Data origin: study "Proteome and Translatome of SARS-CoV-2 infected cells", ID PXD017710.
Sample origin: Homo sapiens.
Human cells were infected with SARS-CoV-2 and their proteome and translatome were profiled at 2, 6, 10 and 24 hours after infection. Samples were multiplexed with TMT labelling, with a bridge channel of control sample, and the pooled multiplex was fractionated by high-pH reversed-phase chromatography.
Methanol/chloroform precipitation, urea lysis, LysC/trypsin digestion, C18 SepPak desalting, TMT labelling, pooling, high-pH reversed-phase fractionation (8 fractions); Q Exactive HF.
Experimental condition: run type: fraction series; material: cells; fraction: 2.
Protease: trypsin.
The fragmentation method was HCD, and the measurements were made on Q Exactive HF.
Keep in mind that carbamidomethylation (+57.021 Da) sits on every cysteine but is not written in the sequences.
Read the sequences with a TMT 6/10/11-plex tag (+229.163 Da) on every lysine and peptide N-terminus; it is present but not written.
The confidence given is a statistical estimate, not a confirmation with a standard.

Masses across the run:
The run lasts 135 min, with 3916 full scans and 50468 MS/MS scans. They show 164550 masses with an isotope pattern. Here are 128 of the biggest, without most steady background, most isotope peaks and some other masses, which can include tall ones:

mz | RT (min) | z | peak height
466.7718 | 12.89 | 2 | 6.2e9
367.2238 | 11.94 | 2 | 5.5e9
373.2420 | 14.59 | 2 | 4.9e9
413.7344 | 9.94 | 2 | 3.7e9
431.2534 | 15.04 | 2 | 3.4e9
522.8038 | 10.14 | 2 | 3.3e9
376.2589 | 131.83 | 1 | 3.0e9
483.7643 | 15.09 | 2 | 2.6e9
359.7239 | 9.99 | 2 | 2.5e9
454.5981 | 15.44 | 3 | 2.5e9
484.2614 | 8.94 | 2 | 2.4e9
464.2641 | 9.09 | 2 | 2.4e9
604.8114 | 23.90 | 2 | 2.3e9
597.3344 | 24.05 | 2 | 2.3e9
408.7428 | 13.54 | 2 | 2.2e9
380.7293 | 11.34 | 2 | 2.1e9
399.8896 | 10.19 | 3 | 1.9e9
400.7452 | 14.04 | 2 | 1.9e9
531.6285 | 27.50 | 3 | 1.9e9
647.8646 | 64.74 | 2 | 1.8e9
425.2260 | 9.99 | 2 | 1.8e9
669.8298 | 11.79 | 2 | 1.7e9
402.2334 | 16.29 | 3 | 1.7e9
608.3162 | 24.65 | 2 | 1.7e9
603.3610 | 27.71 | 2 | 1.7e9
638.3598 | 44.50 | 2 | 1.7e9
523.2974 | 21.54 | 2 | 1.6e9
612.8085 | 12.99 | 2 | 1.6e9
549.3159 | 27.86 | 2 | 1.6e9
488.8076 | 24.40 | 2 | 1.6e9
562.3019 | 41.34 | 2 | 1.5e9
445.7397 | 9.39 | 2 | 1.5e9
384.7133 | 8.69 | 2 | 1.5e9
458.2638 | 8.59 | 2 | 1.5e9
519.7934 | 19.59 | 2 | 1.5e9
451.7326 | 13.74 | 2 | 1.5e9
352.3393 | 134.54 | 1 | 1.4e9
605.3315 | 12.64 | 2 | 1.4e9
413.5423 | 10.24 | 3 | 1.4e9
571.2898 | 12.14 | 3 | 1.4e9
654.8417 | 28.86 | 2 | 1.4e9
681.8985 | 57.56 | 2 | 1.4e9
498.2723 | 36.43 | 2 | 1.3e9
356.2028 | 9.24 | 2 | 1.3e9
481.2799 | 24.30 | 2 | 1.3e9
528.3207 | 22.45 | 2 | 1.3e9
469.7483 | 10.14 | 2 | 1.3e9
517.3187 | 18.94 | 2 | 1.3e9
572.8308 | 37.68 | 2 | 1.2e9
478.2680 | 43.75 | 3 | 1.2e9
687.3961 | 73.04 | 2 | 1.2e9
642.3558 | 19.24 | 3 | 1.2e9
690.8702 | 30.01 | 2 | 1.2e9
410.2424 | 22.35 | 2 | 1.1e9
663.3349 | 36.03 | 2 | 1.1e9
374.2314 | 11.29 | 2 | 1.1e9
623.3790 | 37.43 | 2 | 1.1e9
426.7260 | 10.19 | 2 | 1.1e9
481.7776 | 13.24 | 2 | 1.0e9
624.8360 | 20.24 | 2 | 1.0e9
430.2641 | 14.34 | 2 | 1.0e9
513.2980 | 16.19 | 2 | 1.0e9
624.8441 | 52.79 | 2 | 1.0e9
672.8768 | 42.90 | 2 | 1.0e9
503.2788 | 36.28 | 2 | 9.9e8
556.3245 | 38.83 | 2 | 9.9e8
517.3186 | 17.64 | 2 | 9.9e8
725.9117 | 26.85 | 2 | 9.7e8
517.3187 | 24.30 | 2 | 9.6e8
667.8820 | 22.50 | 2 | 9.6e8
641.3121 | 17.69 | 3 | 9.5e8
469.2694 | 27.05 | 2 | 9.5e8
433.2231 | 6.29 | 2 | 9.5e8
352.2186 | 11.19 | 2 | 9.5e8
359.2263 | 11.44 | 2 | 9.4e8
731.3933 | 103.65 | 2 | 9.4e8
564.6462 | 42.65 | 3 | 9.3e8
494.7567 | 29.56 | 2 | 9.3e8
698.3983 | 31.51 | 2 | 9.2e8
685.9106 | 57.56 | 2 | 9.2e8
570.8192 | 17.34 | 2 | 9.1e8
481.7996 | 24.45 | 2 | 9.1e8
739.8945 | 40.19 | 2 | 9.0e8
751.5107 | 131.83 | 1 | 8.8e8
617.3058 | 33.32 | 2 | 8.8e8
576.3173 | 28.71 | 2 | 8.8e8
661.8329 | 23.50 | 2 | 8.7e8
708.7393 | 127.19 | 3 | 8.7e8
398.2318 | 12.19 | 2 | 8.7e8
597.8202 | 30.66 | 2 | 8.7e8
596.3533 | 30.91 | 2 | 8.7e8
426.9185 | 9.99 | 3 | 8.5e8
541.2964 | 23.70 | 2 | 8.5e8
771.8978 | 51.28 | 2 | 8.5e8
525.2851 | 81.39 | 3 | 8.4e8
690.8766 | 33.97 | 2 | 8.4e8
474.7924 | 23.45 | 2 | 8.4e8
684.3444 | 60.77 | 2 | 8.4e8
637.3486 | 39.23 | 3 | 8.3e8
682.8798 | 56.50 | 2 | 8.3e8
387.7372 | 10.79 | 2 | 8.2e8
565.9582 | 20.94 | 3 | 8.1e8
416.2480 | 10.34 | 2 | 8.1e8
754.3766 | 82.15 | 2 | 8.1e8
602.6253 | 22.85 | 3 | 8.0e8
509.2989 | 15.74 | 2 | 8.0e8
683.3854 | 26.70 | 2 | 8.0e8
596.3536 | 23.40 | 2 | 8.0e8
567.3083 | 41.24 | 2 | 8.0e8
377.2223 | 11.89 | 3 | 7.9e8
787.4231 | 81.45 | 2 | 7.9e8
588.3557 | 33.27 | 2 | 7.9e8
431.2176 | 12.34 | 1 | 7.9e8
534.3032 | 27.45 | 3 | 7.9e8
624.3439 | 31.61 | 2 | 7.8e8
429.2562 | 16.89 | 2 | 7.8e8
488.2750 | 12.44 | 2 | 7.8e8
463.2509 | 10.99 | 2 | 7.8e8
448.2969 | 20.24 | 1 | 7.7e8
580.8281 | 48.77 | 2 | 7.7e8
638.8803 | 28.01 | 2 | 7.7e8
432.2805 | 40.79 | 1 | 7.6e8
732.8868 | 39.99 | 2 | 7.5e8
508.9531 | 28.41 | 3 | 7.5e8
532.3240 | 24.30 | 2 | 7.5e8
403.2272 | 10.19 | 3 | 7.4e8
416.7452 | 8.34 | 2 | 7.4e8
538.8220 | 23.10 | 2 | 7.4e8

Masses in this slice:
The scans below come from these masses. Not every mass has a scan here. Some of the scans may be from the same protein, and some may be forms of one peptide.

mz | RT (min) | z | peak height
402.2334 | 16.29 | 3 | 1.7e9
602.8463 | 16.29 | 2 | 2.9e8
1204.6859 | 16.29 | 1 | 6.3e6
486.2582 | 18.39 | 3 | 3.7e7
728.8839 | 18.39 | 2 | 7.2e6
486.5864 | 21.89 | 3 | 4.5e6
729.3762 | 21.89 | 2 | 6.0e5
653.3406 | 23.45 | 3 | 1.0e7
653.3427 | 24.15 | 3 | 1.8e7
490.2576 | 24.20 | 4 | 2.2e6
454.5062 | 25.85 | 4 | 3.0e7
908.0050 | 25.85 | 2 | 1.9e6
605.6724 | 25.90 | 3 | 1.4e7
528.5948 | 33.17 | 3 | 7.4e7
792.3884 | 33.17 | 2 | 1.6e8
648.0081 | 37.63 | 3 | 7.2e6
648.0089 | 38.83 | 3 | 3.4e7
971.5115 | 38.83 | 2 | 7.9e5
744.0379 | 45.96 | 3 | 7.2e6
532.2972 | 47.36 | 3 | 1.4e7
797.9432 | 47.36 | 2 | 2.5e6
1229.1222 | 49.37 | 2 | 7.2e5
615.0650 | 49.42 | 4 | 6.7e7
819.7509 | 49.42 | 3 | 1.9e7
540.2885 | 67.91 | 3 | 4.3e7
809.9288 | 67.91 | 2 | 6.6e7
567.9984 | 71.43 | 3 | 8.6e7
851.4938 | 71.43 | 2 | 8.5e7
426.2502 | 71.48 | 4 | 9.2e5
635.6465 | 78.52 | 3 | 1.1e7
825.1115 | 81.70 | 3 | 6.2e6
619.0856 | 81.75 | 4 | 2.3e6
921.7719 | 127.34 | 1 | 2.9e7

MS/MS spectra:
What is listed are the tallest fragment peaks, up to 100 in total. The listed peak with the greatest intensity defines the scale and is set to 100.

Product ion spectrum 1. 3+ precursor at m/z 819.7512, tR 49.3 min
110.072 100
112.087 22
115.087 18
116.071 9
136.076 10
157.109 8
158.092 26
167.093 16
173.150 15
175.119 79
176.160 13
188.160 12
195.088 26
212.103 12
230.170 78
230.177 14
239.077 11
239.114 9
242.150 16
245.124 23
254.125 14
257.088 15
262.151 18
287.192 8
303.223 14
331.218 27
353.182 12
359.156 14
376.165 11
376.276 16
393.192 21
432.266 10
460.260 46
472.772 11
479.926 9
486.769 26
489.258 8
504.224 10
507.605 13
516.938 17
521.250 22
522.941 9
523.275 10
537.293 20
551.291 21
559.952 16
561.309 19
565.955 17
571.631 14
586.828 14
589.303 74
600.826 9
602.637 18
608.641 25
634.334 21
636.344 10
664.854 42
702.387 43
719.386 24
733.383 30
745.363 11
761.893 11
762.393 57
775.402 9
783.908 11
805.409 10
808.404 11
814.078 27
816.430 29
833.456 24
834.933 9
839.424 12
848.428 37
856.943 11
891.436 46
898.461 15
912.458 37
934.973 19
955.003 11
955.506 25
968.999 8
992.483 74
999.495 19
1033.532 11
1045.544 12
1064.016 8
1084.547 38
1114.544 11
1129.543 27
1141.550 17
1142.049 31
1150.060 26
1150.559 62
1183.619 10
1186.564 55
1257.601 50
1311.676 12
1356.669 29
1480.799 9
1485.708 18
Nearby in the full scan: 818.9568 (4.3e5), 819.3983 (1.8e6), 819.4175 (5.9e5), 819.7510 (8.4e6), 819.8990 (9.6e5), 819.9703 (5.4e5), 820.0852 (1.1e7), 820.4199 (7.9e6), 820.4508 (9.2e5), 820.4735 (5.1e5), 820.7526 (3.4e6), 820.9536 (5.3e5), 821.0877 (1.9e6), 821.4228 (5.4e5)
Candidate: TEELNREVAGHTEQLQMSR
Probability correct: 0.99
From: Keratin, type I cytoskeletal 19 (KRT19, P08727) (or a close relative)
Ion assignments:
- Imm-H, 110.07
- y1, 175.12
- cleaved tag, 230.17
- y8, 992.48
- b3, 589.30
- y6, 762.39
- y10, 1186.56
- y11, 1257.60
- y7, 891.44
- b2, 460.26
- b4, 702.39
- b10(2+), 664.85
- b7-NH3, 1084.55
- b14(2+), 912.46
- b13(2+), 848.43
- b11(2+), 733.38
- y12, 1356.67
- b5, 816.43
- b1, 331.22
- y9, 1129.54
- precursor-NH3(3+), 814.08
- b6(2+), 486.77
- internal GH, 195.09
- y1-NH3, 158.09
- b6-NH3, 955.51
- y2-NH3, 245.12
- y4, 521.25
- Imm-R-NH3, 112.09
- y5, 634.33
- y3, 393.19
- b7(2+), 551.29
- a3, 561.31
- y16(2+), 934.97
- y17(2+), 999.50
- y13, 1485.71
- y2, 262.15
- internal GH-CO, 167.09
- internal QL, 242.15
- internal TEQ, 359.16
- a1, 303.22
- b10-NH3, 1311.68
- b13-H2O(2+), 839.42
- b12(2+), 783.91
- y3-NH3, 376.17
- y6-NH3, 745.36
- b8-NH3, 1183.62
- y4-NH3, 504.22
- b9(2+), 636.34
- a2, 432.27
- b8(2+), 600.83
- internal HT, 239.11
- y1-H2O, 157.11
- b15(2+), 969.00
- y18(2+), 1064.02

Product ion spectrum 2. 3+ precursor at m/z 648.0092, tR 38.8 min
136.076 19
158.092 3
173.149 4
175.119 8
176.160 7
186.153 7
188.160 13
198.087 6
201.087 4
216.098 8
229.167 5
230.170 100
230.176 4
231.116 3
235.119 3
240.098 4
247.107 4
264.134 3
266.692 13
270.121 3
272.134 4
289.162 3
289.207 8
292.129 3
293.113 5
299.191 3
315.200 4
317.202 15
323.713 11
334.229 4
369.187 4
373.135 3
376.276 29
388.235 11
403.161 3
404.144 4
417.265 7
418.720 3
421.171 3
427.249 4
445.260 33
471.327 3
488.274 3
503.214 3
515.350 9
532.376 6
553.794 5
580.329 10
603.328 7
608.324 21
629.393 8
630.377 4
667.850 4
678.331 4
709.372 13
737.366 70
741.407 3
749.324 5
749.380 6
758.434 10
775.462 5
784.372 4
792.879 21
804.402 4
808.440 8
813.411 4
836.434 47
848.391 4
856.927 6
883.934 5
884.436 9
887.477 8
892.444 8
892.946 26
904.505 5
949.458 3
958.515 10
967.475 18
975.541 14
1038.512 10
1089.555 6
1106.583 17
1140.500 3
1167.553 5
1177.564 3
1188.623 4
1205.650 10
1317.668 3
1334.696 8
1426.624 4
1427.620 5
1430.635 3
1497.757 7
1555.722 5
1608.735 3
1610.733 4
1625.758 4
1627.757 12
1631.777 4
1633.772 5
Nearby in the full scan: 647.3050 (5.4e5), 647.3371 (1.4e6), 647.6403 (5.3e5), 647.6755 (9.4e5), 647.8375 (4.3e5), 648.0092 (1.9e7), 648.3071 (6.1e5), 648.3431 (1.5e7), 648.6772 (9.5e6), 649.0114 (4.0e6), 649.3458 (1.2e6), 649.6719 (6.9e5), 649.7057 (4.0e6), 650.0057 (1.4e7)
Candidate: SQYEVMAEQN(deam)RK
Probability correct: 0.85
Alternative assignments: SQYEVMAEQ(deam)NRK [0.15]
Localization is not certain.
From: Keratin, type I cytoskeletal 19 (KRT19, P08727) (or a close relative)
Ion assignments (best match):
- cleaved tag, 230.17
- b4, 737.37
- b5, 836.43
- b2, 445.26
- y1, 376.28
- b3, 608.32
- Imm-Y, 136.08
- b6, 967.48
- y7, 1106.58
- b1, 317.20
- y6, 975.54
- a4, 709.37
- y2(2+), 266.69
- y4(2+), 388.24
- a3, 580.33
- y4-NH3, 758.43
- y8, 1205.65
- y6-NH3, 958.52
- b7, 1038.51
- y2-NH3, 515.35
- y9, 1334.70
- a1, 289.21
- a5, 808.44
- y5-NH3, 887.48
- y3-H2O, 629.39
- a2, 417.27
- y8(2+), 603.33
- y10, 1497.76
- y2, 532.38
- y7-NH3, 1089.56
- y10(2+), 749.38
- y4, 775.46
- internal YE, 293.11
- y5, 904.51
- b8, 1167.55
- y7(2+), 553.79
- y3-NH3, 630.38
- y9(2+), 667.85
- internal AE, 201.09
- internal N(deam)R, 272.13
- y11-H2O(2+), 804.40
- b2-H2O, 427.25
- y11(2+), 813.41
- y8-NH3, 1188.62
- internal QYE, 421.17
- internal QY-CO, 264.13
- internal QYE-H2O, 403.16
- internal QY, 292.13
- internal EQN(deam), 373.14
- y9-NH3, 1317.67
- y6(2+), 488.27
- b6-H2O, 949.46
- internal VM, 231.12

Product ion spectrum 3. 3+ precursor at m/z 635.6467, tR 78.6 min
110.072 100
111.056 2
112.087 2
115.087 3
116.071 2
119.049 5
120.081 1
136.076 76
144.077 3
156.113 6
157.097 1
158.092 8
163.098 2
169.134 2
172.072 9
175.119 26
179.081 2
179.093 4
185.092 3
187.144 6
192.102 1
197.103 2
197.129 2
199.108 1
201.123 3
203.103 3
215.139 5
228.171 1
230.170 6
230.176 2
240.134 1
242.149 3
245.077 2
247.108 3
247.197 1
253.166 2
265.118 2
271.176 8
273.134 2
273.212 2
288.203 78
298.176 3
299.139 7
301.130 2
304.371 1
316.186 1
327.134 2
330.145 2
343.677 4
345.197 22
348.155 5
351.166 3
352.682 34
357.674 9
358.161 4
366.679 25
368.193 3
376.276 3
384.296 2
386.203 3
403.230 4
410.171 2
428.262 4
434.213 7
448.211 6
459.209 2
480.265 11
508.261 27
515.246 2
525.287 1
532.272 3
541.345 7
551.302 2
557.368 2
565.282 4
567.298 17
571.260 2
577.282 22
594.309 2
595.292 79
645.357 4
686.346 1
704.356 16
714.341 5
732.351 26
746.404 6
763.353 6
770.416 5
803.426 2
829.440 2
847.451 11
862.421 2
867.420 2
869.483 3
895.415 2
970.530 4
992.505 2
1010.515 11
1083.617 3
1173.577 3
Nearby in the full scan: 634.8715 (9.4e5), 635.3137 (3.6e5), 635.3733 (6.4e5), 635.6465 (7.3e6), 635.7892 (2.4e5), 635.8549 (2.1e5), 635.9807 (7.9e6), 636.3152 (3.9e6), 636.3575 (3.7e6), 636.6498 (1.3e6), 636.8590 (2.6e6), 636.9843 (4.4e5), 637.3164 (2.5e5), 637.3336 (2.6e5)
Candidate: DYSHYYTTIQ(deam)DLR
Probability correct: 0.99
From: Keratin, type I cytoskeletal 19 (KRT19, P08727) (or a close relative)
Ion assignments:
- Imm-H, 110.07
- b3, 595.29
- y2, 288.20
- Imm-Y, 136.08
- b2, 508.26
- b4, 732.35
- y1, 175.12
- b4(2+), 366.68
- b3-H2O, 577.28
- b1, 345.20
- a3, 567.30
- a4, 704.36
- y7, 847.45
- a2, 480.27
- y8, 1010.52
- b4-H2O(2+), 357.67
- y1-NH3, 158.09
- y2-NH3, 271.18
- internal YY-CO, 299.14
- y6, 746.40
- internal TI-CO, 187.14
- cleaved tag, 230.17
- b5(2+), 448.21
- internal TI, 215.14
- b4-H2O, 714.34
- y3, 403.23
- internal IQ(deam)D, 358.16
- y5, 645.36
- y4, 532.27
- internal TT-H2O, 185.09
- y3-NH3, 386.20
- y9, 1173.58
- internal TTI-H2O, 298.18
- internal TT, 203.10
- internal YT-H2O, 247.11
- y8-H2O, 992.51
- Imm-R-NH3, 112.09
- internal Q(deam)D, 245.08
- a5, 867.42
- internal YY, 327.13
- internal YT, 265.12
- y7-H2O, 829.44
- internal HY, 301.13
- b5, 895.42
- internal HY-CO, 273.13
- b7-H2O(2+), 571.26
- internal TI-H2O, 197.13
- y4-NH3, 515.25
- internal TIQ(deam)D, 459.21
- internal TTI, 316.19

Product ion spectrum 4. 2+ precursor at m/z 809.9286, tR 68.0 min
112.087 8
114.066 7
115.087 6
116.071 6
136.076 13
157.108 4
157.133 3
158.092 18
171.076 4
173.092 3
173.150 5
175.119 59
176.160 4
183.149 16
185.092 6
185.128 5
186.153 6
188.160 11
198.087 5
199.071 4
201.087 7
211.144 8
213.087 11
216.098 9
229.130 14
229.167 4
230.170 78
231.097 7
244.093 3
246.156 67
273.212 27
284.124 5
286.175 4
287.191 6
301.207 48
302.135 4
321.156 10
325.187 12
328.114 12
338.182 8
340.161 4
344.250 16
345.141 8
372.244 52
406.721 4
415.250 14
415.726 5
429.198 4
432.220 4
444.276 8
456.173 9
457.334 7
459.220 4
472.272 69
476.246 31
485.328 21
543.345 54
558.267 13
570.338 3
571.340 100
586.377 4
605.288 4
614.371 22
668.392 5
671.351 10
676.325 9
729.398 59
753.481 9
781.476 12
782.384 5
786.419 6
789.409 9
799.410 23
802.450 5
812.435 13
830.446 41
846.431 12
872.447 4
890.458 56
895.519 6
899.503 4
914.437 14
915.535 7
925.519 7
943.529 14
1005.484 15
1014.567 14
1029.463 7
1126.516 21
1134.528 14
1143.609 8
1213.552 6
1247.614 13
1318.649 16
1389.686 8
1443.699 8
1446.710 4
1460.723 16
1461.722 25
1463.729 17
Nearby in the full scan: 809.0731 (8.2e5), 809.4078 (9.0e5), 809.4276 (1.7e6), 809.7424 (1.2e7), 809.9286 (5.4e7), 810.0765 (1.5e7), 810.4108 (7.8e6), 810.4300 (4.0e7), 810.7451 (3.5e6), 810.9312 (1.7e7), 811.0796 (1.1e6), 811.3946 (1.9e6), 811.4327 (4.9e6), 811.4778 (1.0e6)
Candidate: AALEDTLAETEAR
Probability correct: 0.99
From: Keratin, type I cytoskeletal 19 (KRT19, P08727) (or a close relative)
Ion assignments:
- cleaved tag, 230.17
- y2, 246.16
- b5, 729.40
- y1, 175.12
- y8, 890.46
- b2, 372.24
- b1, 301.21
- b6, 830.45
- y4, 476.25
- a1, 273.21
- b4, 614.37
- b3, 485.33
- y1-NH3, 158.09
- y12, 1318.65
- a2, 344.25
- y9, 1005.48
- y2-NH3, 229.13
- b7, 943.53
- b8, 1014.57
- y10, 1134.53
- b6-H2O, 812.44
- y11, 1247.61
- internal ET-H2O, 213.09
- y7, 789.41
- y6, 676.33
- b9, 1143.61
- Imm-R-NH3, 112.09
- a3, 457.33
- b7-H2O, 925.52
- internal ET, 231.10
- a7, 915.54
- internal AE, 201.09
- internal AET-H2O, 284.12
- a6, 802.45
- internal AL, 185.13
- y8-H2O, 872.45
- y1-H2O, 157.11
- internal TLA, 286.18
- y5, 605.29
- y4-NH3, 459.22
- internal AET, 302.14
- a4, 586.38
- internal ALED, 429.20
- internal AL-CO, 157.13
- internal AE-CO, 173.09

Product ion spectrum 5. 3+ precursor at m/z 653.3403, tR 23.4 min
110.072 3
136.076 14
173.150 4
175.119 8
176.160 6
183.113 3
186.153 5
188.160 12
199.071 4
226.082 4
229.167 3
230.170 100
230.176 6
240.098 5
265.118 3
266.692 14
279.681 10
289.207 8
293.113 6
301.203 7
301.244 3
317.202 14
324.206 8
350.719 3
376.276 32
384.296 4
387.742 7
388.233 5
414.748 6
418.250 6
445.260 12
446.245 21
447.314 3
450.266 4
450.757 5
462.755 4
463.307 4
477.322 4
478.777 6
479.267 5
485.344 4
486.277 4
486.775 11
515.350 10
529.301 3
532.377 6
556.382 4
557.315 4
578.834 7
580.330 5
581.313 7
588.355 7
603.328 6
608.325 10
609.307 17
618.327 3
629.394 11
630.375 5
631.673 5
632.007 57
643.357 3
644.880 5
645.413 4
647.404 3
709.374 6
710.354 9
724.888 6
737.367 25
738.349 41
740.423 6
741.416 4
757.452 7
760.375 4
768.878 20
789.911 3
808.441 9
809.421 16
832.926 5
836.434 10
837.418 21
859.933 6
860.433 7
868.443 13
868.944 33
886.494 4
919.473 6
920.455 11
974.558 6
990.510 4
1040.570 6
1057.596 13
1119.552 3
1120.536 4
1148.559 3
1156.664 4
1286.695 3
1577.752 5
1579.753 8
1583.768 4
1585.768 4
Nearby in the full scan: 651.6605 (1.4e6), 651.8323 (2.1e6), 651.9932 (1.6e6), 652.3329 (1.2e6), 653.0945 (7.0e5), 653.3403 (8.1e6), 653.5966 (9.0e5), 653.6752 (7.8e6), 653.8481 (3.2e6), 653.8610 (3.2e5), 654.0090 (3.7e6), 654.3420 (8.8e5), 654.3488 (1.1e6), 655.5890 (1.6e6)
Against scan 2, this peptide measures about 15.99 Da heavier. Shared peaks include that scan's b1, y1, y2 and y2(2+).
Candidate: SQ(deam)YEVM(ox)AEQNRK
Probability correct: 0.60
Alternative assignments: SQYEVM(ox)AEQN(deam)RK [0.35]
Localization is not certain.
From: Keratin, type I cytoskeletal 19 (KRT19, P08727) (or a close relative)
Ion assignments (best match):
- cleaved tag, 230.17
- precursor-CH4SO(3+), 632.01
- b4, 738.35
- y1, 376.28
- b5, 837.42
- b2, 446.25
- b3, 609.31
- a5, 809.42
- b1, 317.20
- Imm-Y, 136.08
- y2(2+), 266.69
- y7-CH4SO, 1057.60
- b6-CH4SO, 920.46
- y3-NH3, 629.39
- y2-NH3, 515.35
- a4, 710.35
- a1, 289.21
- y4(2+), 387.74
- a3, 581.31
- y4-NH3, 757.45
- a2, 418.25
- y6, 974.56
- y2, 532.38
- y6-H2O(2+), 478.78
- y6-NH3(2+), 479.27
- y8-CH4SO, 1156.66
- b8-CH4SO, 1120.54
- y5-NH3, 886.49

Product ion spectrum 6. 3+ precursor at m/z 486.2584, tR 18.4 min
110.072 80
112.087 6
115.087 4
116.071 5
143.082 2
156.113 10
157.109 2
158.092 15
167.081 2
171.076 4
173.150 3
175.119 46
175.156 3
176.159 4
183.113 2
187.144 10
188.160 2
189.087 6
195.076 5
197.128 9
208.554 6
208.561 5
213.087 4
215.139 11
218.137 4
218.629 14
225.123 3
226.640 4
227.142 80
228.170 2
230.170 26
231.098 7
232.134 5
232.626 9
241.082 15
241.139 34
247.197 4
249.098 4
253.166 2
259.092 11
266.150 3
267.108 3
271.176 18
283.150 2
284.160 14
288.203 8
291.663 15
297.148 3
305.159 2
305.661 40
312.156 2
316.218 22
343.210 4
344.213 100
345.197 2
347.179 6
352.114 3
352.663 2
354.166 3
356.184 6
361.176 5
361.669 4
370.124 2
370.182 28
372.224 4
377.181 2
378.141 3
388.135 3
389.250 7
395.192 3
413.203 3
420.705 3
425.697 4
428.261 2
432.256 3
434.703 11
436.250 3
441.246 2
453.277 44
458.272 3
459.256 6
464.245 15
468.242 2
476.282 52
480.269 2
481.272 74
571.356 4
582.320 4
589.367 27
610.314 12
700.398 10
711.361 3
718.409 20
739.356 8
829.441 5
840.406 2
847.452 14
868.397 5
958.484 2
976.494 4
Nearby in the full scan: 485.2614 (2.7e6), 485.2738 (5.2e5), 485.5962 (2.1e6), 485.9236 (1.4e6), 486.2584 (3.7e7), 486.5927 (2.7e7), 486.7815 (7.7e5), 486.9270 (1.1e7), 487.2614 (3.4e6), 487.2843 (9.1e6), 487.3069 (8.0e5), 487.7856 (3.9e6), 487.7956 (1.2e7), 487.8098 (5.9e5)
Candidate: NHEEEISTLR
Probability correct: 0.99
From: Keratin, type I cytoskeletal 19 (KRT19, P08727) (or a close relative)
Ion assignments:
- b1, 344.21
- Imm-H, 110.07
- b2, 481.27
- y4, 476.28
- y1, 175.12
- a2, 453.28
- b3(2+), 305.66
- b2(2+), 241.14
- b4(2+), 370.18
- y5, 589.37
- cleaved tag, 230.17
- a1, 316.22
- y6, 718.41
- y2-NH3, 271.18
- y1-NH3, 158.09
- b2-NH3, 464.25
- internal EE-H2O, 241.08
- y7, 847.45
- b3, 610.31
- internal TL, 215.14
- internal EE, 259.09
- b5(2+), 434.70
- y6-H2O, 700.40
- internal TL-CO, 187.14
- b2-NH3(2+), 232.63
- internal TL-H2O, 197.13
- b4, 739.36
- y2, 288.20
- y3, 389.25
- internal EE-CO, 231.10
- Imm-R-NH3, 112.09
- y4-NH3, 459.26
- internal ST, 189.09
- y7-H2O, 829.44
- b4-H2O(2+), 361.18
- b5, 868.40
- b2-H2O(2+), 232.13
- b4-NH3(2+), 361.67
- b5-H2O(2+), 425.70
- y8, 976.49
- y5-H2O, 571.36
- a3, 582.32
- internal ST-H2O, 171.08
- y3-NH3, 372.22
- internal HE-H2O, 249.10
- y4-H2O, 458.27
- b3-NH3(2+), 297.15
- internal HE, 267.11
- internal EEE, 388.14
- a4, 711.36
- y8-H2O, 958.48
- a5, 840.41
- y1-H2O, 157.11
- internal EEE-H2O, 370.12

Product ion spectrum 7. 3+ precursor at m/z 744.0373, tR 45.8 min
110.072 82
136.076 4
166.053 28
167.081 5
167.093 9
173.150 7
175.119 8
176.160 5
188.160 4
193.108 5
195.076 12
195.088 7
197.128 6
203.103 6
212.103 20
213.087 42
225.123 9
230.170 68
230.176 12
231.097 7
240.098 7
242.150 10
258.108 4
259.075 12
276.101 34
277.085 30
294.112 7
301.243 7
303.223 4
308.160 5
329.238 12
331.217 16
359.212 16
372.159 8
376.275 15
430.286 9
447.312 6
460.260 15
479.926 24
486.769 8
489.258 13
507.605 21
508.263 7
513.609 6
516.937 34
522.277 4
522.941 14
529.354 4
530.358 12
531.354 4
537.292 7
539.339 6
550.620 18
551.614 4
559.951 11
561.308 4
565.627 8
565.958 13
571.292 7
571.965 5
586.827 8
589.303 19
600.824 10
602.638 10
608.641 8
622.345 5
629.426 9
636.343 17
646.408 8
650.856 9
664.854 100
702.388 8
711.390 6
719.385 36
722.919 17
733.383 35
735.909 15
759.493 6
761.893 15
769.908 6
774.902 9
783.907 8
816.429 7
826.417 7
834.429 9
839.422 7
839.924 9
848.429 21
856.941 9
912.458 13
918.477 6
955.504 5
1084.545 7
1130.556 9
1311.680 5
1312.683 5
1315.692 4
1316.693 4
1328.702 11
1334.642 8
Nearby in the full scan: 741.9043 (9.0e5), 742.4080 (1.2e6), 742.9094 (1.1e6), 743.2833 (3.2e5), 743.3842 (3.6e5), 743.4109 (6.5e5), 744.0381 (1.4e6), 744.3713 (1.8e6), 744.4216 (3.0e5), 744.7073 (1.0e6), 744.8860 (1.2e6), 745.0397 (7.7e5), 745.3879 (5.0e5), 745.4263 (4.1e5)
Relative to scan 1, this peptide measures about 227.14 Da lighter. The peaks in common include that scan's b6(2+), b8(2+), b9(2+), b10(2+), b11(2+), b12(2+), b13(2+) and b14(2+). Shifted by that mass: scan 1's y3 to 166.05 (y1 here), y4 to 294.11 (y2 here).
Candidate: TEELNREVAGHTEQLQM(ox)
Probability correct: 0.99
From: Keratin, type I cytoskeletal 19 (KRT19, P08727) (or a close relative)
Ion assignments:
- b10(2+), 664.85
- Imm-H, 110.07
- cleaved tag, 230.17
- b11(2+), 733.38
- y2-H2O, 276.10
- y2-NH3, 277.09
- y1, 166.05
- b13(2+), 848.43
- b3, 589.30
- b9(2+), 636.34
- b1, 331.22
- b2, 460.26
- b14(2+), 912.46
- b10, 1328.70
- b8(2+), 600.82
- b12-H2O(2+), 774.90
- b13-H2O(2+)+i, 839.92
- b6(2+), 486.77
- b12(2+), 783.91
- b4, 702.39
- y2, 294.11
- b7-NH3, 1084.55
- b3-H2O, 571.29
- b13-H2O(2+), 839.42
- b5, 816.43
- b10-NH3+i, 1312.68
- b6-NH3, 955.50
- b10-NH3, 1311.68
- a3, 561.31
- a1, 303.22

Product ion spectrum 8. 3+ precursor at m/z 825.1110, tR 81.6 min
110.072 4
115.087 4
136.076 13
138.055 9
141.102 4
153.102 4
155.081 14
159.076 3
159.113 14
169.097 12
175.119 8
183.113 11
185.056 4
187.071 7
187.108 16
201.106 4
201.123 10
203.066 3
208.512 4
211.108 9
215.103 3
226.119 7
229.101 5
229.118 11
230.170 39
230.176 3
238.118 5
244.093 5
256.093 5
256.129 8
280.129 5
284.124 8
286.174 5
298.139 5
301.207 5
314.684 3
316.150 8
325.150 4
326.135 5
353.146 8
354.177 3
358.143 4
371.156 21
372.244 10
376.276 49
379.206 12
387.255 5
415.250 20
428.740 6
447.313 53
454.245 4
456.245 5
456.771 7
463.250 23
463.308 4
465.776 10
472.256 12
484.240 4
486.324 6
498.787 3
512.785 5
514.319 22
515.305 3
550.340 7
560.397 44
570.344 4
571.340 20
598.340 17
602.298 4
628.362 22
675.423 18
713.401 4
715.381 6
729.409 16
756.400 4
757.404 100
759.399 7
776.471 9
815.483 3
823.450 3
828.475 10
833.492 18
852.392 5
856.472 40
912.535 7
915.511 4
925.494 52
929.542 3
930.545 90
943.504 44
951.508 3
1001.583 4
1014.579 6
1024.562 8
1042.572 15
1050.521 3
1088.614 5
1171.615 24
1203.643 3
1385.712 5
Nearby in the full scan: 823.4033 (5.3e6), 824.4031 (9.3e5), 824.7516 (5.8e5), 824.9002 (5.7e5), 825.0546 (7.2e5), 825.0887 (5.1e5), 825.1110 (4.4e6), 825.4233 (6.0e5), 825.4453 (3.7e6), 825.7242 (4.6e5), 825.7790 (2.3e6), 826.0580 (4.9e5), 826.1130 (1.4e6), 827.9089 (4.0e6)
Candidate: GQVGGQ(deam)VSVEVDSAPGTDLAK
Probability correct: 0.99
From: Keratin, type I cytoskeletal 19 (KRT19, P08727) (or a close relative)
Ion assignments:
- b6, 757.40
- y7, 930.55
- y2, 447.31
- b8-H2O, 925.49
- y1, 376.28
- y3, 560.40
- b8, 943.50
- b7, 856.47
- cleaved tag, 230.17
- b10, 1171.62
- b5, 628.36
- b3, 514.32
- internal DSAP, 371.16
- b4, 571.34
- b2, 415.25
- y6, 833.49
- y4, 675.42
- a6, 729.41
- internal VS, 187.11
- b9, 1042.57
- internal VS-CO, 159.11
- internal PG, 155.08
- internal AP, 169.10
- internal Q(deam)V, 229.12
- y7(2+), 465.78
- a7, 828.48
- internal Q(deam)V-CO, 201.12
- y5, 776.47
- internal Q(deam)VS, 316.15
- b9-H2O, 1024.56
- internal SAP, 256.13
- y7-H2O, 912.54
- internal APG, 226.12
- internal GQ(deam), 187.07
- y7-H2O(2+), 456.77
- a3, 486.32
- a9, 1014.58
- internal GGQ(deam), 244.09
- internal VSV, 286.17
- internal SAP-H2O, 238.12
- b12, 1385.71
- y9, 1088.61
- a2, 387.26
- internal Q(deam)VS-H2O, 298.14
- a8, 915.51
- y8, 1001.58
- internal DS-H2O, 185.06
- internal AP-CO, 141.10
- internal PGTDL, 484.24
- internal SA, 159.08
- internal DS, 203.07
- y6-H2O, 815.48
- y10, 1203.64
- internal VD, 215.10

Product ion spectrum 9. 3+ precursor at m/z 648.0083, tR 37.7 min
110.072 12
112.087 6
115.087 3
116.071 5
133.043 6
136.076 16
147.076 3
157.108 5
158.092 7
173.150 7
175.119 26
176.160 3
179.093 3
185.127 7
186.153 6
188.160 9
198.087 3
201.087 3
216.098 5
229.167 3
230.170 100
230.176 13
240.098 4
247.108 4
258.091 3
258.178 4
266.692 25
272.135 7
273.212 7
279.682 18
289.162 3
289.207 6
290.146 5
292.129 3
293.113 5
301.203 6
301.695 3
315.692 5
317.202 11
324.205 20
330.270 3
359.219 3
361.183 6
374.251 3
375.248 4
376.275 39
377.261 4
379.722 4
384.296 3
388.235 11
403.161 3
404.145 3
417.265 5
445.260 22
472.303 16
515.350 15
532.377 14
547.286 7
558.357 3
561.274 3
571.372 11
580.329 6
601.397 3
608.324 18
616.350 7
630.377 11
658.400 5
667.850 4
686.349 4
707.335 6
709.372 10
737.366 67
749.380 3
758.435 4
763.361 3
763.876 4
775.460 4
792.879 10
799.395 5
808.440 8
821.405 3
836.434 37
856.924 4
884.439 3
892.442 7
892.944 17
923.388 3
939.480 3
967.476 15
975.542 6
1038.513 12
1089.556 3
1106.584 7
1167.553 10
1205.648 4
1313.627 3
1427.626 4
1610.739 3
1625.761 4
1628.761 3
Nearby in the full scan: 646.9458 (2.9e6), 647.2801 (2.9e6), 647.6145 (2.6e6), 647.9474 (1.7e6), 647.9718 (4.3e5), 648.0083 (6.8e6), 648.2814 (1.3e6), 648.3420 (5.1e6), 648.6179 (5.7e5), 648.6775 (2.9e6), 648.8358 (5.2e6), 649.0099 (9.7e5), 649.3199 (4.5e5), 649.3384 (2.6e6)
The same precursor as scan 2. The peaks in common include scan 2's y2(2+), y4, y4(2+), y6, y7, y8, y9(2+) and y10(2+).
Candidate: SQYEVMAEQN(deam)RK
Probability correct: 0.99
From: Keratin, type I cytoskeletal 19 (KRT19, P08727) (or a close relative)
Ion assignments:
- cleaved tag, 230.17
- b4, 737.37
- y1, 376.28
- b5, 836.43
- y2(2+), 266.69
- b2, 445.26
- y3(2+), 324.21
- b3, 608.32
- Imm-Y, 136.08
- y2-NH3, 515.35
- b6, 967.48
- y2, 532.38
- b7, 1038.51
- y3-NH3, 630.38
- y4(2+), 388.24
- b1, 317.20
- a4, 709.37
- b8, 1167.55
- a5, 808.44
- y7, 1106.58
- internal N(deam)R, 272.14
- Imm-R-NH3, 112.09
- a1, 289.21
- a3, 580.33
- y6, 975.54
- a2, 417.27
- internal YE, 293.11
- y3-NH3(2+), 315.69
- y4-NH3, 758.44
- y4-NH3(2+), 379.72
- y4, 775.46
- y8, 1205.65
- y2-NH3(2+), 258.18
- y9(2+), 667.85
- internal AE, 201.09
- y10(2+), 749.38
- a6, 939.48
- internal QY, 292.13
- y7-NH3, 1089.56

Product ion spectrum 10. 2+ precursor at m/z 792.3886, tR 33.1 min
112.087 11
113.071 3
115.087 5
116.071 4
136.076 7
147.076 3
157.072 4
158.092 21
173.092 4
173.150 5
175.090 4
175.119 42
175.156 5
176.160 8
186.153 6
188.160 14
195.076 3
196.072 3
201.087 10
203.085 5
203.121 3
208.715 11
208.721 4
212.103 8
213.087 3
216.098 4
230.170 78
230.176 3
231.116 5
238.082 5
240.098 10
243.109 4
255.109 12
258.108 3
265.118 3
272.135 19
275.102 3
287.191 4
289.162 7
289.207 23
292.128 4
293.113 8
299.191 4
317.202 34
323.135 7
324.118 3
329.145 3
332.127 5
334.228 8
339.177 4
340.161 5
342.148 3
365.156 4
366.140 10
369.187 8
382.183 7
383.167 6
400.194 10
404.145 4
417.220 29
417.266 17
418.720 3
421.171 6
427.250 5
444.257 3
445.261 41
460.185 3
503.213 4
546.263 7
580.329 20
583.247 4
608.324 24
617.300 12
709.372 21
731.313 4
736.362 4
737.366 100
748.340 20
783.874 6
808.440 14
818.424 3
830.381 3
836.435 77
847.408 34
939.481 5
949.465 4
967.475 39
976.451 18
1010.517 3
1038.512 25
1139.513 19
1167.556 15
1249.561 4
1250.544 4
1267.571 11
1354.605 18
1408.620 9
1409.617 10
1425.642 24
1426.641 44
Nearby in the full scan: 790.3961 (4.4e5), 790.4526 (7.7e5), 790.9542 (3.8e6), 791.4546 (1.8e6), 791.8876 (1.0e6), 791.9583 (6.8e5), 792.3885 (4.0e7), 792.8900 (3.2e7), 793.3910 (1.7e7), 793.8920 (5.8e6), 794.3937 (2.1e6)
Compared with scan 9, this peptide measures about 358.24 Da lighter. The peaks in common include scan 9's b1, b2, b3, b4, b5, b6, b7 and b8. Shifted by that mass: that scan's y4 to 417.22 (y3 here), y6 to 617.30 (y5 here), y7 to 748.34 (y6 here), y8 to 847.41 (y7 here).
Candidate: SQYEVMAEQNR
Probability correct: 0.99
From: Keratin, type I cytoskeletal 19 (KRT19, P08727) (or a close relative)
Ion assignments:
- b4, 737.37
- cleaved tag, 230.17
- b5, 836.44
- y1, 175.12
- b2, 445.26
- b6, 967.48
- b1, 317.20
- y7, 847.41
- y3, 417.22
- b7, 1038.51
- b3, 608.32
- a1, 289.21
- a4, 709.37
- y1-NH3, 158.09
- a3, 580.33
- y6, 748.34
- y2-NH3, 272.14
- y9, 1139.51
- y8, 976.45
- a2, 417.27
- b8, 1167.56
- a5, 808.44
- y5, 617.30
- y10, 1267.57
- Imm-R-NH3, 112.09
- internal EQ-H2O, 240.10
- internal AE, 201.09
- y3-NH3, 400.19
- internal YE, 293.11
- y4, 546.26
- Imm-Y, 136.08
- y2, 289.16
- precursor-NH3(2+), 783.87
- internal QYE, 421.17
- internal MA, 203.09
- a6, 939.48
- b2-H2O, 427.25
- internal VM, 231.12
- internal MAE, 332.13
- internal MA-CO, 175.09
- y10-NH3, 1250.54
- internal AE-CO, 173.09
- y10-H2O, 1249.56
- internal QN, 243.11
- internal QY, 292.13
- y6-NH3, 731.31
- b6-H2O, 949.47
- internal EQ, 258.11
- b5-H2O, 818.42
- internal MAEQ, 460.19
- internal AEQ, 329.15
- a7, 1010.52
- internal YE-H2O, 275.10
- internal YE-CO, 265.12
- internal VM-CO, 203.12
- y7-NH3, 830.38

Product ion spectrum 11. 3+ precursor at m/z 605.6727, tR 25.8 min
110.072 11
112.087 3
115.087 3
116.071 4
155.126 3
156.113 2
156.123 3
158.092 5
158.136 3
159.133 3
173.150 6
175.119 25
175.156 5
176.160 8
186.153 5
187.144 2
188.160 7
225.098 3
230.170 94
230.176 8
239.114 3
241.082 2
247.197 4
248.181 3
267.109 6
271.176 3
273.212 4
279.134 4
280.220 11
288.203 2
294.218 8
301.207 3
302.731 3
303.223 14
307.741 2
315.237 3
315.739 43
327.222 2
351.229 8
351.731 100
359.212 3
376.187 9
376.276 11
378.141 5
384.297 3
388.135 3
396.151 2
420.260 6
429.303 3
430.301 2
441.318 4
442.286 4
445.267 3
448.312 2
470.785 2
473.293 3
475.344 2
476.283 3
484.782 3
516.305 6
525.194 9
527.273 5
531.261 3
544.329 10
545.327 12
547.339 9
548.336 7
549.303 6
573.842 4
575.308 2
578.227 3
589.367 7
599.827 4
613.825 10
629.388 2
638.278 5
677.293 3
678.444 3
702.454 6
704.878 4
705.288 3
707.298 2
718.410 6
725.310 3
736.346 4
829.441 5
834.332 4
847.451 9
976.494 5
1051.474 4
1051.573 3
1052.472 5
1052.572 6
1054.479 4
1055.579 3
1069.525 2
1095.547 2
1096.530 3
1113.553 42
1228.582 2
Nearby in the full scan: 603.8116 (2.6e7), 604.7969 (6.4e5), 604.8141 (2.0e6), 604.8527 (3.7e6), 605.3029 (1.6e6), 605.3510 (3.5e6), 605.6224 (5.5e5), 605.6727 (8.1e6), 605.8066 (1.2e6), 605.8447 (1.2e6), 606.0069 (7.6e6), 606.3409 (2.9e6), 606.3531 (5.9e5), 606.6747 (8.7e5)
Compared with scan 6, the neutral mass is about 358.24 Da heavier. The peaks in common include that scan's y1, y2, y4, y5, y6, y7 and y8. Moved by the same mass, divided by the ion's charge: that scan's b1 to 702.45 (b2 here), b2(2+) to 420.26 (b3(2+) here), b3(2+) to 484.78 (b4(2+) here), b4(2+) to 549.30 (b5(2+) here), b5(2+) to 613.83 (b6(2+) here).
Candidate: KN(deam)HEEEISTLR
Probability correct: 0.99
From: Keratin, type I cytoskeletal 19 (KRT19, P08727) (or a close relative)
Ion assignments:
- b2(2+), 351.73
- cleaved tag, 230.17
- y9, 1113.55
- y1, 175.12
- Imm-H, 110.07
- b6(2+), 613.83
- y7, 847.45
- internal HEEE, 525.19
- b1(2+), 294.22
- y5, 589.37
- b3(2+), 420.26
- b5(2+), 549.30
- y6, 718.41
- b2, 702.45
- y7-H2O, 829.44
- y8, 976.49
- y1-NH3, 158.09
- internal HEE-H2O, 378.14
- b8-H2O(2+), 704.88
- y4, 476.28
- y9-NH3, 1096.53
- b4(2+), 484.78
- y2-NH3, 271.18
- Imm-R-NH3, 112.09
- internal EEE, 388.14
- y9-H2O, 1095.55
- y2, 288.20
- internal HEE, 396.15
- y10, 1228.58

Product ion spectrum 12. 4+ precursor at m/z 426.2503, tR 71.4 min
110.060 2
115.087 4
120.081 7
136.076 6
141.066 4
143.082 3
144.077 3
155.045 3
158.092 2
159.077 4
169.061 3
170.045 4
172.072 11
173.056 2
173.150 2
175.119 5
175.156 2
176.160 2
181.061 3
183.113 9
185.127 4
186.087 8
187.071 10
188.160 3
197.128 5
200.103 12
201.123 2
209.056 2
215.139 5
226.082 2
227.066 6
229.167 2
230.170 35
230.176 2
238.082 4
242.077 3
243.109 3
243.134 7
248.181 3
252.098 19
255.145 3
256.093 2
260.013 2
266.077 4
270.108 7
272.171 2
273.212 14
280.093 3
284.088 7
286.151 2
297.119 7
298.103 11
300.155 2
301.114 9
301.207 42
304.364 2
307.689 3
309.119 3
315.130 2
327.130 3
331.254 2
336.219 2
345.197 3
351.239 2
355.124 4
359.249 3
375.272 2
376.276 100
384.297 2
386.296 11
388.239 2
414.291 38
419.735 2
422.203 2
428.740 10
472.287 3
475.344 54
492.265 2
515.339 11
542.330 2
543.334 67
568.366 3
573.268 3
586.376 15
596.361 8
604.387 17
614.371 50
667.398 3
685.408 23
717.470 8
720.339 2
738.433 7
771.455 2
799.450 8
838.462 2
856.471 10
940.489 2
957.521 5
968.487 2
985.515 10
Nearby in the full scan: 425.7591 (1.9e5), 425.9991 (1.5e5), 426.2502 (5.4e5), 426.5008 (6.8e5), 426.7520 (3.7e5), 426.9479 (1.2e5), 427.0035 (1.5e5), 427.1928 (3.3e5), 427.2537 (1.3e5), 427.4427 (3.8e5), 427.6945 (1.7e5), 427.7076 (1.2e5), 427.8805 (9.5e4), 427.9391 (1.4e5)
Candidate: ALEAANGELEVK
Probability correct: 0.99
From: Keratin, type I cytoskeletal 19 (KRT19, P08727) (or a close relative)
Ion assignments:
- y1, 376.28
- b3, 543.33
- y2, 475.34
- b4, 614.37
- b1, 301.21
- b2, 414.29
- cleaved tag, 230.17
- b5, 685.41
- y3, 604.39
- y3-H2O, 586.38
- a1, 273.21
- a3, 515.34
- internal NG, 172.07
- a2, 386.30
- internal GE, 187.07
- b8, 985.52
- b7, 856.47
- internal NGE, 301.11
- y4, 717.47
- internal AN, 186.09
- b6, 799.45
- b4-H2O, 596.36
- internal LE, 243.13
- internal LE-CO, 215.14
- a8, 957.52
- internal AA-CO, 115.09
- internal GE-CO, 159.08
- internal AA, 143.08
- internal NG-CO, 144.08
- internal ANG, 243.11
- internal GE-H2O, 169.06
- b5-H2O, 667.40
- y1-NH3, 359.25
- b7-H2O, 838.46
- b8-NH3, 968.49
- a6, 771.46
- internal AN-CO, 158.09
- internal GEL, 300.16

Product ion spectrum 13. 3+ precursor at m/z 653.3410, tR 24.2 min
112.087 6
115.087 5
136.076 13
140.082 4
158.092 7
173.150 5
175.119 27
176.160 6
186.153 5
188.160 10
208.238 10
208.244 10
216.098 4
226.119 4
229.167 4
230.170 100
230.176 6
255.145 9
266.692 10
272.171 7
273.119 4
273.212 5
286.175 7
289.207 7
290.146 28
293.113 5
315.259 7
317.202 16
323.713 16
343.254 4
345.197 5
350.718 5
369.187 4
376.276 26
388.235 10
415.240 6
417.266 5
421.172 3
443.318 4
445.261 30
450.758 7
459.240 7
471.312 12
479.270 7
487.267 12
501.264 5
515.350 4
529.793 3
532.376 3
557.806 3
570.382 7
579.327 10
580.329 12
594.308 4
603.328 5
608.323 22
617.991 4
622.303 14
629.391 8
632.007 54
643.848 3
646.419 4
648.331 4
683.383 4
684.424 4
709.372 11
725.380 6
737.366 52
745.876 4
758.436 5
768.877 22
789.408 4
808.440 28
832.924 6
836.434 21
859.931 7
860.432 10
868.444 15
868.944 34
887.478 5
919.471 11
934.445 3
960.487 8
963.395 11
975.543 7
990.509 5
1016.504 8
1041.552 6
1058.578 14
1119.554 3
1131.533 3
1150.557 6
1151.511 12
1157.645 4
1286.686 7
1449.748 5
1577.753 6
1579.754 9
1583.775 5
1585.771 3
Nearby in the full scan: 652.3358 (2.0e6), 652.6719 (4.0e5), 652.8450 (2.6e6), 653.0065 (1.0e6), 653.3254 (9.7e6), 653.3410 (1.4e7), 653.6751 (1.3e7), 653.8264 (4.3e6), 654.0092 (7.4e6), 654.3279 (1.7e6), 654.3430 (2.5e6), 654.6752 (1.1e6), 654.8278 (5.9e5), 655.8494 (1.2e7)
Compared with scan 2, this peptide measures about 16.00 Da heavier. The peaks in common include scan 2's b3, b4, b5, y1, y2, y2(2+), y4(2+) and y6.
Candidate: SQYEVM(ox)AEQ(deam)NRK
Probability correct: 0.98
From: Keratin, type I cytoskeletal 19 (KRT19, P08727) (or a close relative)
Ion assignments:
- cleaved tag, 230.17
- precursor-CH4SO(3+), 632.01
- b4, 737.37
- b2, 445.26
- a5, 808.44
- y1, 376.28
- b3, 608.32
- b5, 836.43
- b1, 317.20
- y3(2+), 323.71
- y7-CH4SO, 1058.58
- Imm-Y, 136.08
- a3, 580.33
- a4, 709.37
- b6-CH4SO, 919.47
- y4(2+), 388.24
- y2(2+), 266.69
- y3-NH3, 629.39
- a1, 289.21
- y6-H2O(2+), 479.27
- y6, 975.54
- y9-CH4SO, 1286.69
- Imm-R-NH3, 112.09
- a2, 417.27
- b7-CH4SO, 990.51
- y4-NH3, 758.44
- y10-CH4SO, 1449.75
- y5-NH3, 887.48
- y8-CH4SO, 1157.65
- y2-NH3, 515.35
- y3, 646.42
- y2, 532.38
- internal QYE, 421.17
- b8-CH4SO, 1119.55

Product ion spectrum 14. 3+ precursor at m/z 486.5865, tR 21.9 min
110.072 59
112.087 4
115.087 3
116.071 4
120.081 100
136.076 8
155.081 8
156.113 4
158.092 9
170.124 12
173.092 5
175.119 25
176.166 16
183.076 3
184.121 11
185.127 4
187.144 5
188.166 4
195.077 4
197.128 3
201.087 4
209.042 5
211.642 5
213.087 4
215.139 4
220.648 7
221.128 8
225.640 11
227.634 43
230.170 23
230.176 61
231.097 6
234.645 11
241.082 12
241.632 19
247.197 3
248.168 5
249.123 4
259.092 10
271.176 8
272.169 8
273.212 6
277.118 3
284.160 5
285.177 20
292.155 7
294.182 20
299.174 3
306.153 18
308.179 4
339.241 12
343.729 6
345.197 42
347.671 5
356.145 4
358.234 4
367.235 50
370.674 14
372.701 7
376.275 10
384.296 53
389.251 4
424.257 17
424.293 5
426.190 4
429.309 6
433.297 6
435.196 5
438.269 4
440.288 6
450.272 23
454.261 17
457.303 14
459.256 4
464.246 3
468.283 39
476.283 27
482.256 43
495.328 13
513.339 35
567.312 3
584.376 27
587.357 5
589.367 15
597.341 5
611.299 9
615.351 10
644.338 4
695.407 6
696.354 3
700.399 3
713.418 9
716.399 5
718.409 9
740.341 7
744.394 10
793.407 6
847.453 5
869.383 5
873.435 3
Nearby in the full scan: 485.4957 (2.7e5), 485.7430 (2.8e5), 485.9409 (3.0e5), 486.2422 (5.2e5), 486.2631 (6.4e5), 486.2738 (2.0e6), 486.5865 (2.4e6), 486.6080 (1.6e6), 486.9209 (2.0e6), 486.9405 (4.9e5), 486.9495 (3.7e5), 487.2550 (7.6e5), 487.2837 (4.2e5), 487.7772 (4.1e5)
Compared with scan 6, this peptide measures about 0.98 Da heavier. Shared peaks include that scan's y1, y3, y4, y5, y6 and y7. Moved by the same mass, divided by the ion's charge: that scan's b1 to 345.20, b2 to 482.26, b2(2+) to 241.63, b3 to 611.30, b3(2+) to 306.15.
Candidate: N(deam)HEEEISTLR
Probability correct: 0.99
From: Keratin, type I cytoskeletal 19 (KRT19, P08727) (or a close relative)
Ion assignments:
- Imm-H, 110.07
- b2, 482.26
- b1, 345.20
- y4, 476.28
- y1, 175.12
- cleaved tag, 230.17
- b2(2+), 241.63
- b3(2+), 306.15
- a2, 454.26
- y5, 589.37
- b4(2+), 370.67
- y1-NH3, 158.09
- b3, 611.30
- y6, 718.41
- y2-NH3, 271.18
- b4, 740.34
- y7, 847.45
- b5(2+), 435.20
- b5, 869.38
- y3, 389.25
- Imm-R-NH3, 112.09
- b5-H2O(2+), 426.19
- y4-NH3, 459.26
- y6-H2O, 700.40
- b2-H2O, 464.25

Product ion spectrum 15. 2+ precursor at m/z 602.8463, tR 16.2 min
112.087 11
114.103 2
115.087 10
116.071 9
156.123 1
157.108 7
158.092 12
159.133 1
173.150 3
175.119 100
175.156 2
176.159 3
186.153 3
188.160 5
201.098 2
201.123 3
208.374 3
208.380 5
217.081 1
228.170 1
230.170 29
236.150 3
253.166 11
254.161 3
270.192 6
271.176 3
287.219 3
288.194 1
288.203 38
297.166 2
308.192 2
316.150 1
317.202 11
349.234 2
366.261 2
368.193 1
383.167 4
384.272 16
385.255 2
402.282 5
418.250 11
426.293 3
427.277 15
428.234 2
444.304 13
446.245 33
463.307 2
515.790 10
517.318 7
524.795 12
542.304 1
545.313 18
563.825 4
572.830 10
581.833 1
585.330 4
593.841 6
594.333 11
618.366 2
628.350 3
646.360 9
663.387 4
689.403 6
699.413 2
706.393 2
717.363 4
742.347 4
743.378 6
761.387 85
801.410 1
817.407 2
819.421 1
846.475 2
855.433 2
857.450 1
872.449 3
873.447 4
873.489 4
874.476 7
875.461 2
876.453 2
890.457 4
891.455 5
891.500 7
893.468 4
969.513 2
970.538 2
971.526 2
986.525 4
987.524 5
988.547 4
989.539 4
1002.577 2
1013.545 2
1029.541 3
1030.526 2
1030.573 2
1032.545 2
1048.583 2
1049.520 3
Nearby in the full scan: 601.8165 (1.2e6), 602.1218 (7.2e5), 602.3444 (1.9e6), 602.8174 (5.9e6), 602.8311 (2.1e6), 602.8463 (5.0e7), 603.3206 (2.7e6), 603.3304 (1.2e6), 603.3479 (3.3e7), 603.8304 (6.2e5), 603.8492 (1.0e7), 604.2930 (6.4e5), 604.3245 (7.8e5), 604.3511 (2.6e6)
Candidate: SEVTDLRR
Probability correct: 0.99
From: Keratin, type I cytoskeletal 19 (KRT19, P08727) (or a close relative)
Ion assignments:
- y1, 175.12
- b5, 761.39
- b2, 446.25
- cleaved tag, 230.17
- b3, 545.31
- y3-NH3, 427.28
- y3, 444.30
- y1-NH3, 158.09
- Imm-R-NH3, 112.09
- b1, 317.20
- a2, 418.25
- precursor-NH3(2+), 594.33
- b7(2+), 515.79
- b4, 646.36
- b6, 874.48
- y1-H2O, 157.11
- a3, 517.32
- b5-H2O, 743.38
- internal LR, 270.19
- precursor-H2O(2+), 593.84
- internal VT, 201.12
- b4-H2O, 628.35
- y3-H2O, 426.29
- b7, 1030.57
- a7, 1002.58
- b7-NH3, 1013.55
- a4, 618.37
- a6, 846.48
- b2-H2O, 428.23
- y4-NH3, 542.30
- internal VTD, 316.15
- internal TD, 217.08

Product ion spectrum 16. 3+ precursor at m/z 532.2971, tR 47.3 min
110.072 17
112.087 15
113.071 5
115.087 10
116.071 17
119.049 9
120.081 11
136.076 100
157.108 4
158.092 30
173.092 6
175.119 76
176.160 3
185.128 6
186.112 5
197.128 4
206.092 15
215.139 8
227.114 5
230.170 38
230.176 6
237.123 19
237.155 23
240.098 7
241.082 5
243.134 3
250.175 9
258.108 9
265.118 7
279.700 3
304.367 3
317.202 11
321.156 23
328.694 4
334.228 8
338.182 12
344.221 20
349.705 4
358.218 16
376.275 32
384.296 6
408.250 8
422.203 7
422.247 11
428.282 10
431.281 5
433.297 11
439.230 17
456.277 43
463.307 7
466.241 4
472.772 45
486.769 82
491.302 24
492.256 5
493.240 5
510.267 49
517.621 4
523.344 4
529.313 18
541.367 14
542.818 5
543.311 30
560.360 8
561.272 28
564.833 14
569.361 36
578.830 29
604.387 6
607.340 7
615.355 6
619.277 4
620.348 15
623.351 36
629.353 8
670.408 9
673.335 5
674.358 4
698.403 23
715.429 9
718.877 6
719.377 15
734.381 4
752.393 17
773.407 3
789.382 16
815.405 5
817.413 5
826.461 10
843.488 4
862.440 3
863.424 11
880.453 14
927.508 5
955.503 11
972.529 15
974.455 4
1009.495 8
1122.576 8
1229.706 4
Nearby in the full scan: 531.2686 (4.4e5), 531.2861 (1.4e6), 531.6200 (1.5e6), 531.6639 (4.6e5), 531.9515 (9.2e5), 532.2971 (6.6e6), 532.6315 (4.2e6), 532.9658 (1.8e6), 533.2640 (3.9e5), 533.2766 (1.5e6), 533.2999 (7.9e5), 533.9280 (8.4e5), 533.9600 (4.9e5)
Candidate: SRLEQEIATYR
Probability correct: 0.99
From: Keratin, type I cytoskeletal 19 (KRT19, P08727) (or a close relative)
Ion assignments:
- Imm-Y, 136.08
- b6(2+), 486.77
- y1, 175.12
- y4, 510.27
- b2-NH3, 456.28
- cleaved tag, 230.17
- b3-NH3, 569.36
- y5, 623.35
- y1-NH3, 158.09
- b7(2+), 543.31
- b8(2+), 578.83
- y2-NH3, 321.16
- b2(2+), 237.16
- b4-NH3, 698.40
- internal TY-CO, 237.12
- y6, 752.39
- y3, 439.23
- b4(2+), 358.22
- b6, 972.53
- b9-H2O(2+), 620.35
- Imm-R-NH3, 112.09
- y7, 880.45
- y2, 338.18
- y7-NH3, 863.42
- b6-NH3, 955.50
- b1, 317.20
- b5(2+), 422.25
- b5-NH3, 826.46
- b4, 715.43
- internal EQ, 258.11
- y8, 1009.50
- y9, 1122.58
- internal LE-CO, 215.14
- b9(2+), 629.35
- y3-NH3, 422.20
- internal EQ-H2O, 240.10
- internal TY, 265.12
- internal AT, 173.09
- internal IA, 185.13
- y4-NH3, 493.24
- y4-H2O, 492.26
- b4-NH3(2+), 349.71
- y6-H2O, 734.38
- y1-H2O, 157.11
- b5, 843.49
- internal LE, 243.13
- y7-H2O, 862.44

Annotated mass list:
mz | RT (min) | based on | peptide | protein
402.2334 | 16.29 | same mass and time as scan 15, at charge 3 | SEVTDLRR | KRT19 (or a close relative)
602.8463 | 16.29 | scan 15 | SEVTDLRR | KRT19 (or a close relative)
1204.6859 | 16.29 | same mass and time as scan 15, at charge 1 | SEVTDLRR | KRT19 (or a close relative)
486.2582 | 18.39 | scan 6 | NHEEEISTLR | KRT19 (or a close relative)
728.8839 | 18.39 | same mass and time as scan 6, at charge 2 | NHEEEISTLR | KRT19 (or a close relative)
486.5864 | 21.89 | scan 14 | N(deam)HEEEISTLR | KRT19 (or a close relative)
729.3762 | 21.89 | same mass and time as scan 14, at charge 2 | N(deam)HEEEISTLR | KRT19 (or a close relative)
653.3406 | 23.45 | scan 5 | SQ(deam)YEVM(ox)AEQNRK (site uncertain) | KRT19 (or a close relative)
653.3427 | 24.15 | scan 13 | SQYEVM(ox)AEQ(deam)NRK | KRT19 (or a close relative)
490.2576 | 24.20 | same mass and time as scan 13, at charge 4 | SQYEVM(ox)AEQ(deam)NRK | KRT19 (or a close relative)
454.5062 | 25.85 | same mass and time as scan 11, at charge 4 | KN(deam)HEEEISTLR | KRT19 (or a close relative)
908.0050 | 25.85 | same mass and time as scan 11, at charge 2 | KN(deam)HEEEISTLR | KRT19 (or a close relative)
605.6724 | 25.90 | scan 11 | KN(deam)HEEEISTLR | KRT19 (or a close relative)
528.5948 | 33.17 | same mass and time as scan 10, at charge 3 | SQYEVMAEQNR | KRT19 (or a close relative)
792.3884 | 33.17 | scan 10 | SQYEVMAEQNR | KRT19 (or a close relative)
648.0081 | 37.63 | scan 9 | SQYEVMAEQN(deam)RK | KRT19 (or a close relative)
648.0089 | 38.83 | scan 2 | SQYEVMAEQN(deam)RK (site uncertain) | KRT19 (or a close relative)
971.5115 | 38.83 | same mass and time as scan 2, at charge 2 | SQYEVMAEQN(deam)RK (site uncertain) | KRT19 (or a close relative)
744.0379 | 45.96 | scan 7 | TEELNREVAGHTEQLQM(ox) | KRT19 (or a close relative)
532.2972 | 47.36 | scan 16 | SRLEQEIATYR | KRT19 (or a close relative)
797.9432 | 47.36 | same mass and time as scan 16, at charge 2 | SRLEQEIATYR | KRT19 (or a close relative)
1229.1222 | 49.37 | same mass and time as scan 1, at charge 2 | TEELNREVAGHTEQLQMSR | KRT19 (or a close relative)
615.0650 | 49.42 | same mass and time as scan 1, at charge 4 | TEELNREVAGHTEQLQMSR | KRT19 (or a close relative)
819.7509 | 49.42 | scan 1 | TEELNREVAGHTEQLQMSR | KRT19 (or a close relative)
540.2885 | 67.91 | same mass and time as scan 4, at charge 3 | AALEDTLAETEAR | KRT19 (or a close relative)
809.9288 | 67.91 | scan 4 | AALEDTLAETEAR | KRT19 (or a close relative)
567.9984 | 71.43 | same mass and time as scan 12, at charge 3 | ALEAANGELEVK | KRT19 (or a close relative)
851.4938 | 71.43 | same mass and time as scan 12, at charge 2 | ALEAANGELEVK | KRT19 (or a close relative)
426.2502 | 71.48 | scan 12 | ALEAANGELEVK | KRT19 (or a close relative)
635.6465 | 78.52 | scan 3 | DYSHYYTTIQ(deam)DLR | KRT19 (or a close relative)
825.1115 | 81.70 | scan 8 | GQVGGQ(deam)VSVEVDSAPGTDLAK | KRT19 (or a close relative)
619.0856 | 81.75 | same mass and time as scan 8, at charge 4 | GQVGGQ(deam)VSVEVDSAPGTDLAK | KRT19 (or a close relative)
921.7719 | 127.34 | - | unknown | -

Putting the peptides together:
- Scans 1, 2, 3, 4, 5, 6, 7, 8, 9, 10, 11, 12, 13, 14, 15 and 16: 12 peptides of Keratin, type I cytoskeletal 19 (KRT19, P08727). These scans cover residues 100-111, 126-138, 216-247, 254-265, 275-301, 318-330 and 371-381 of its 400 residues. 1 of the peptides could also come from a close relative.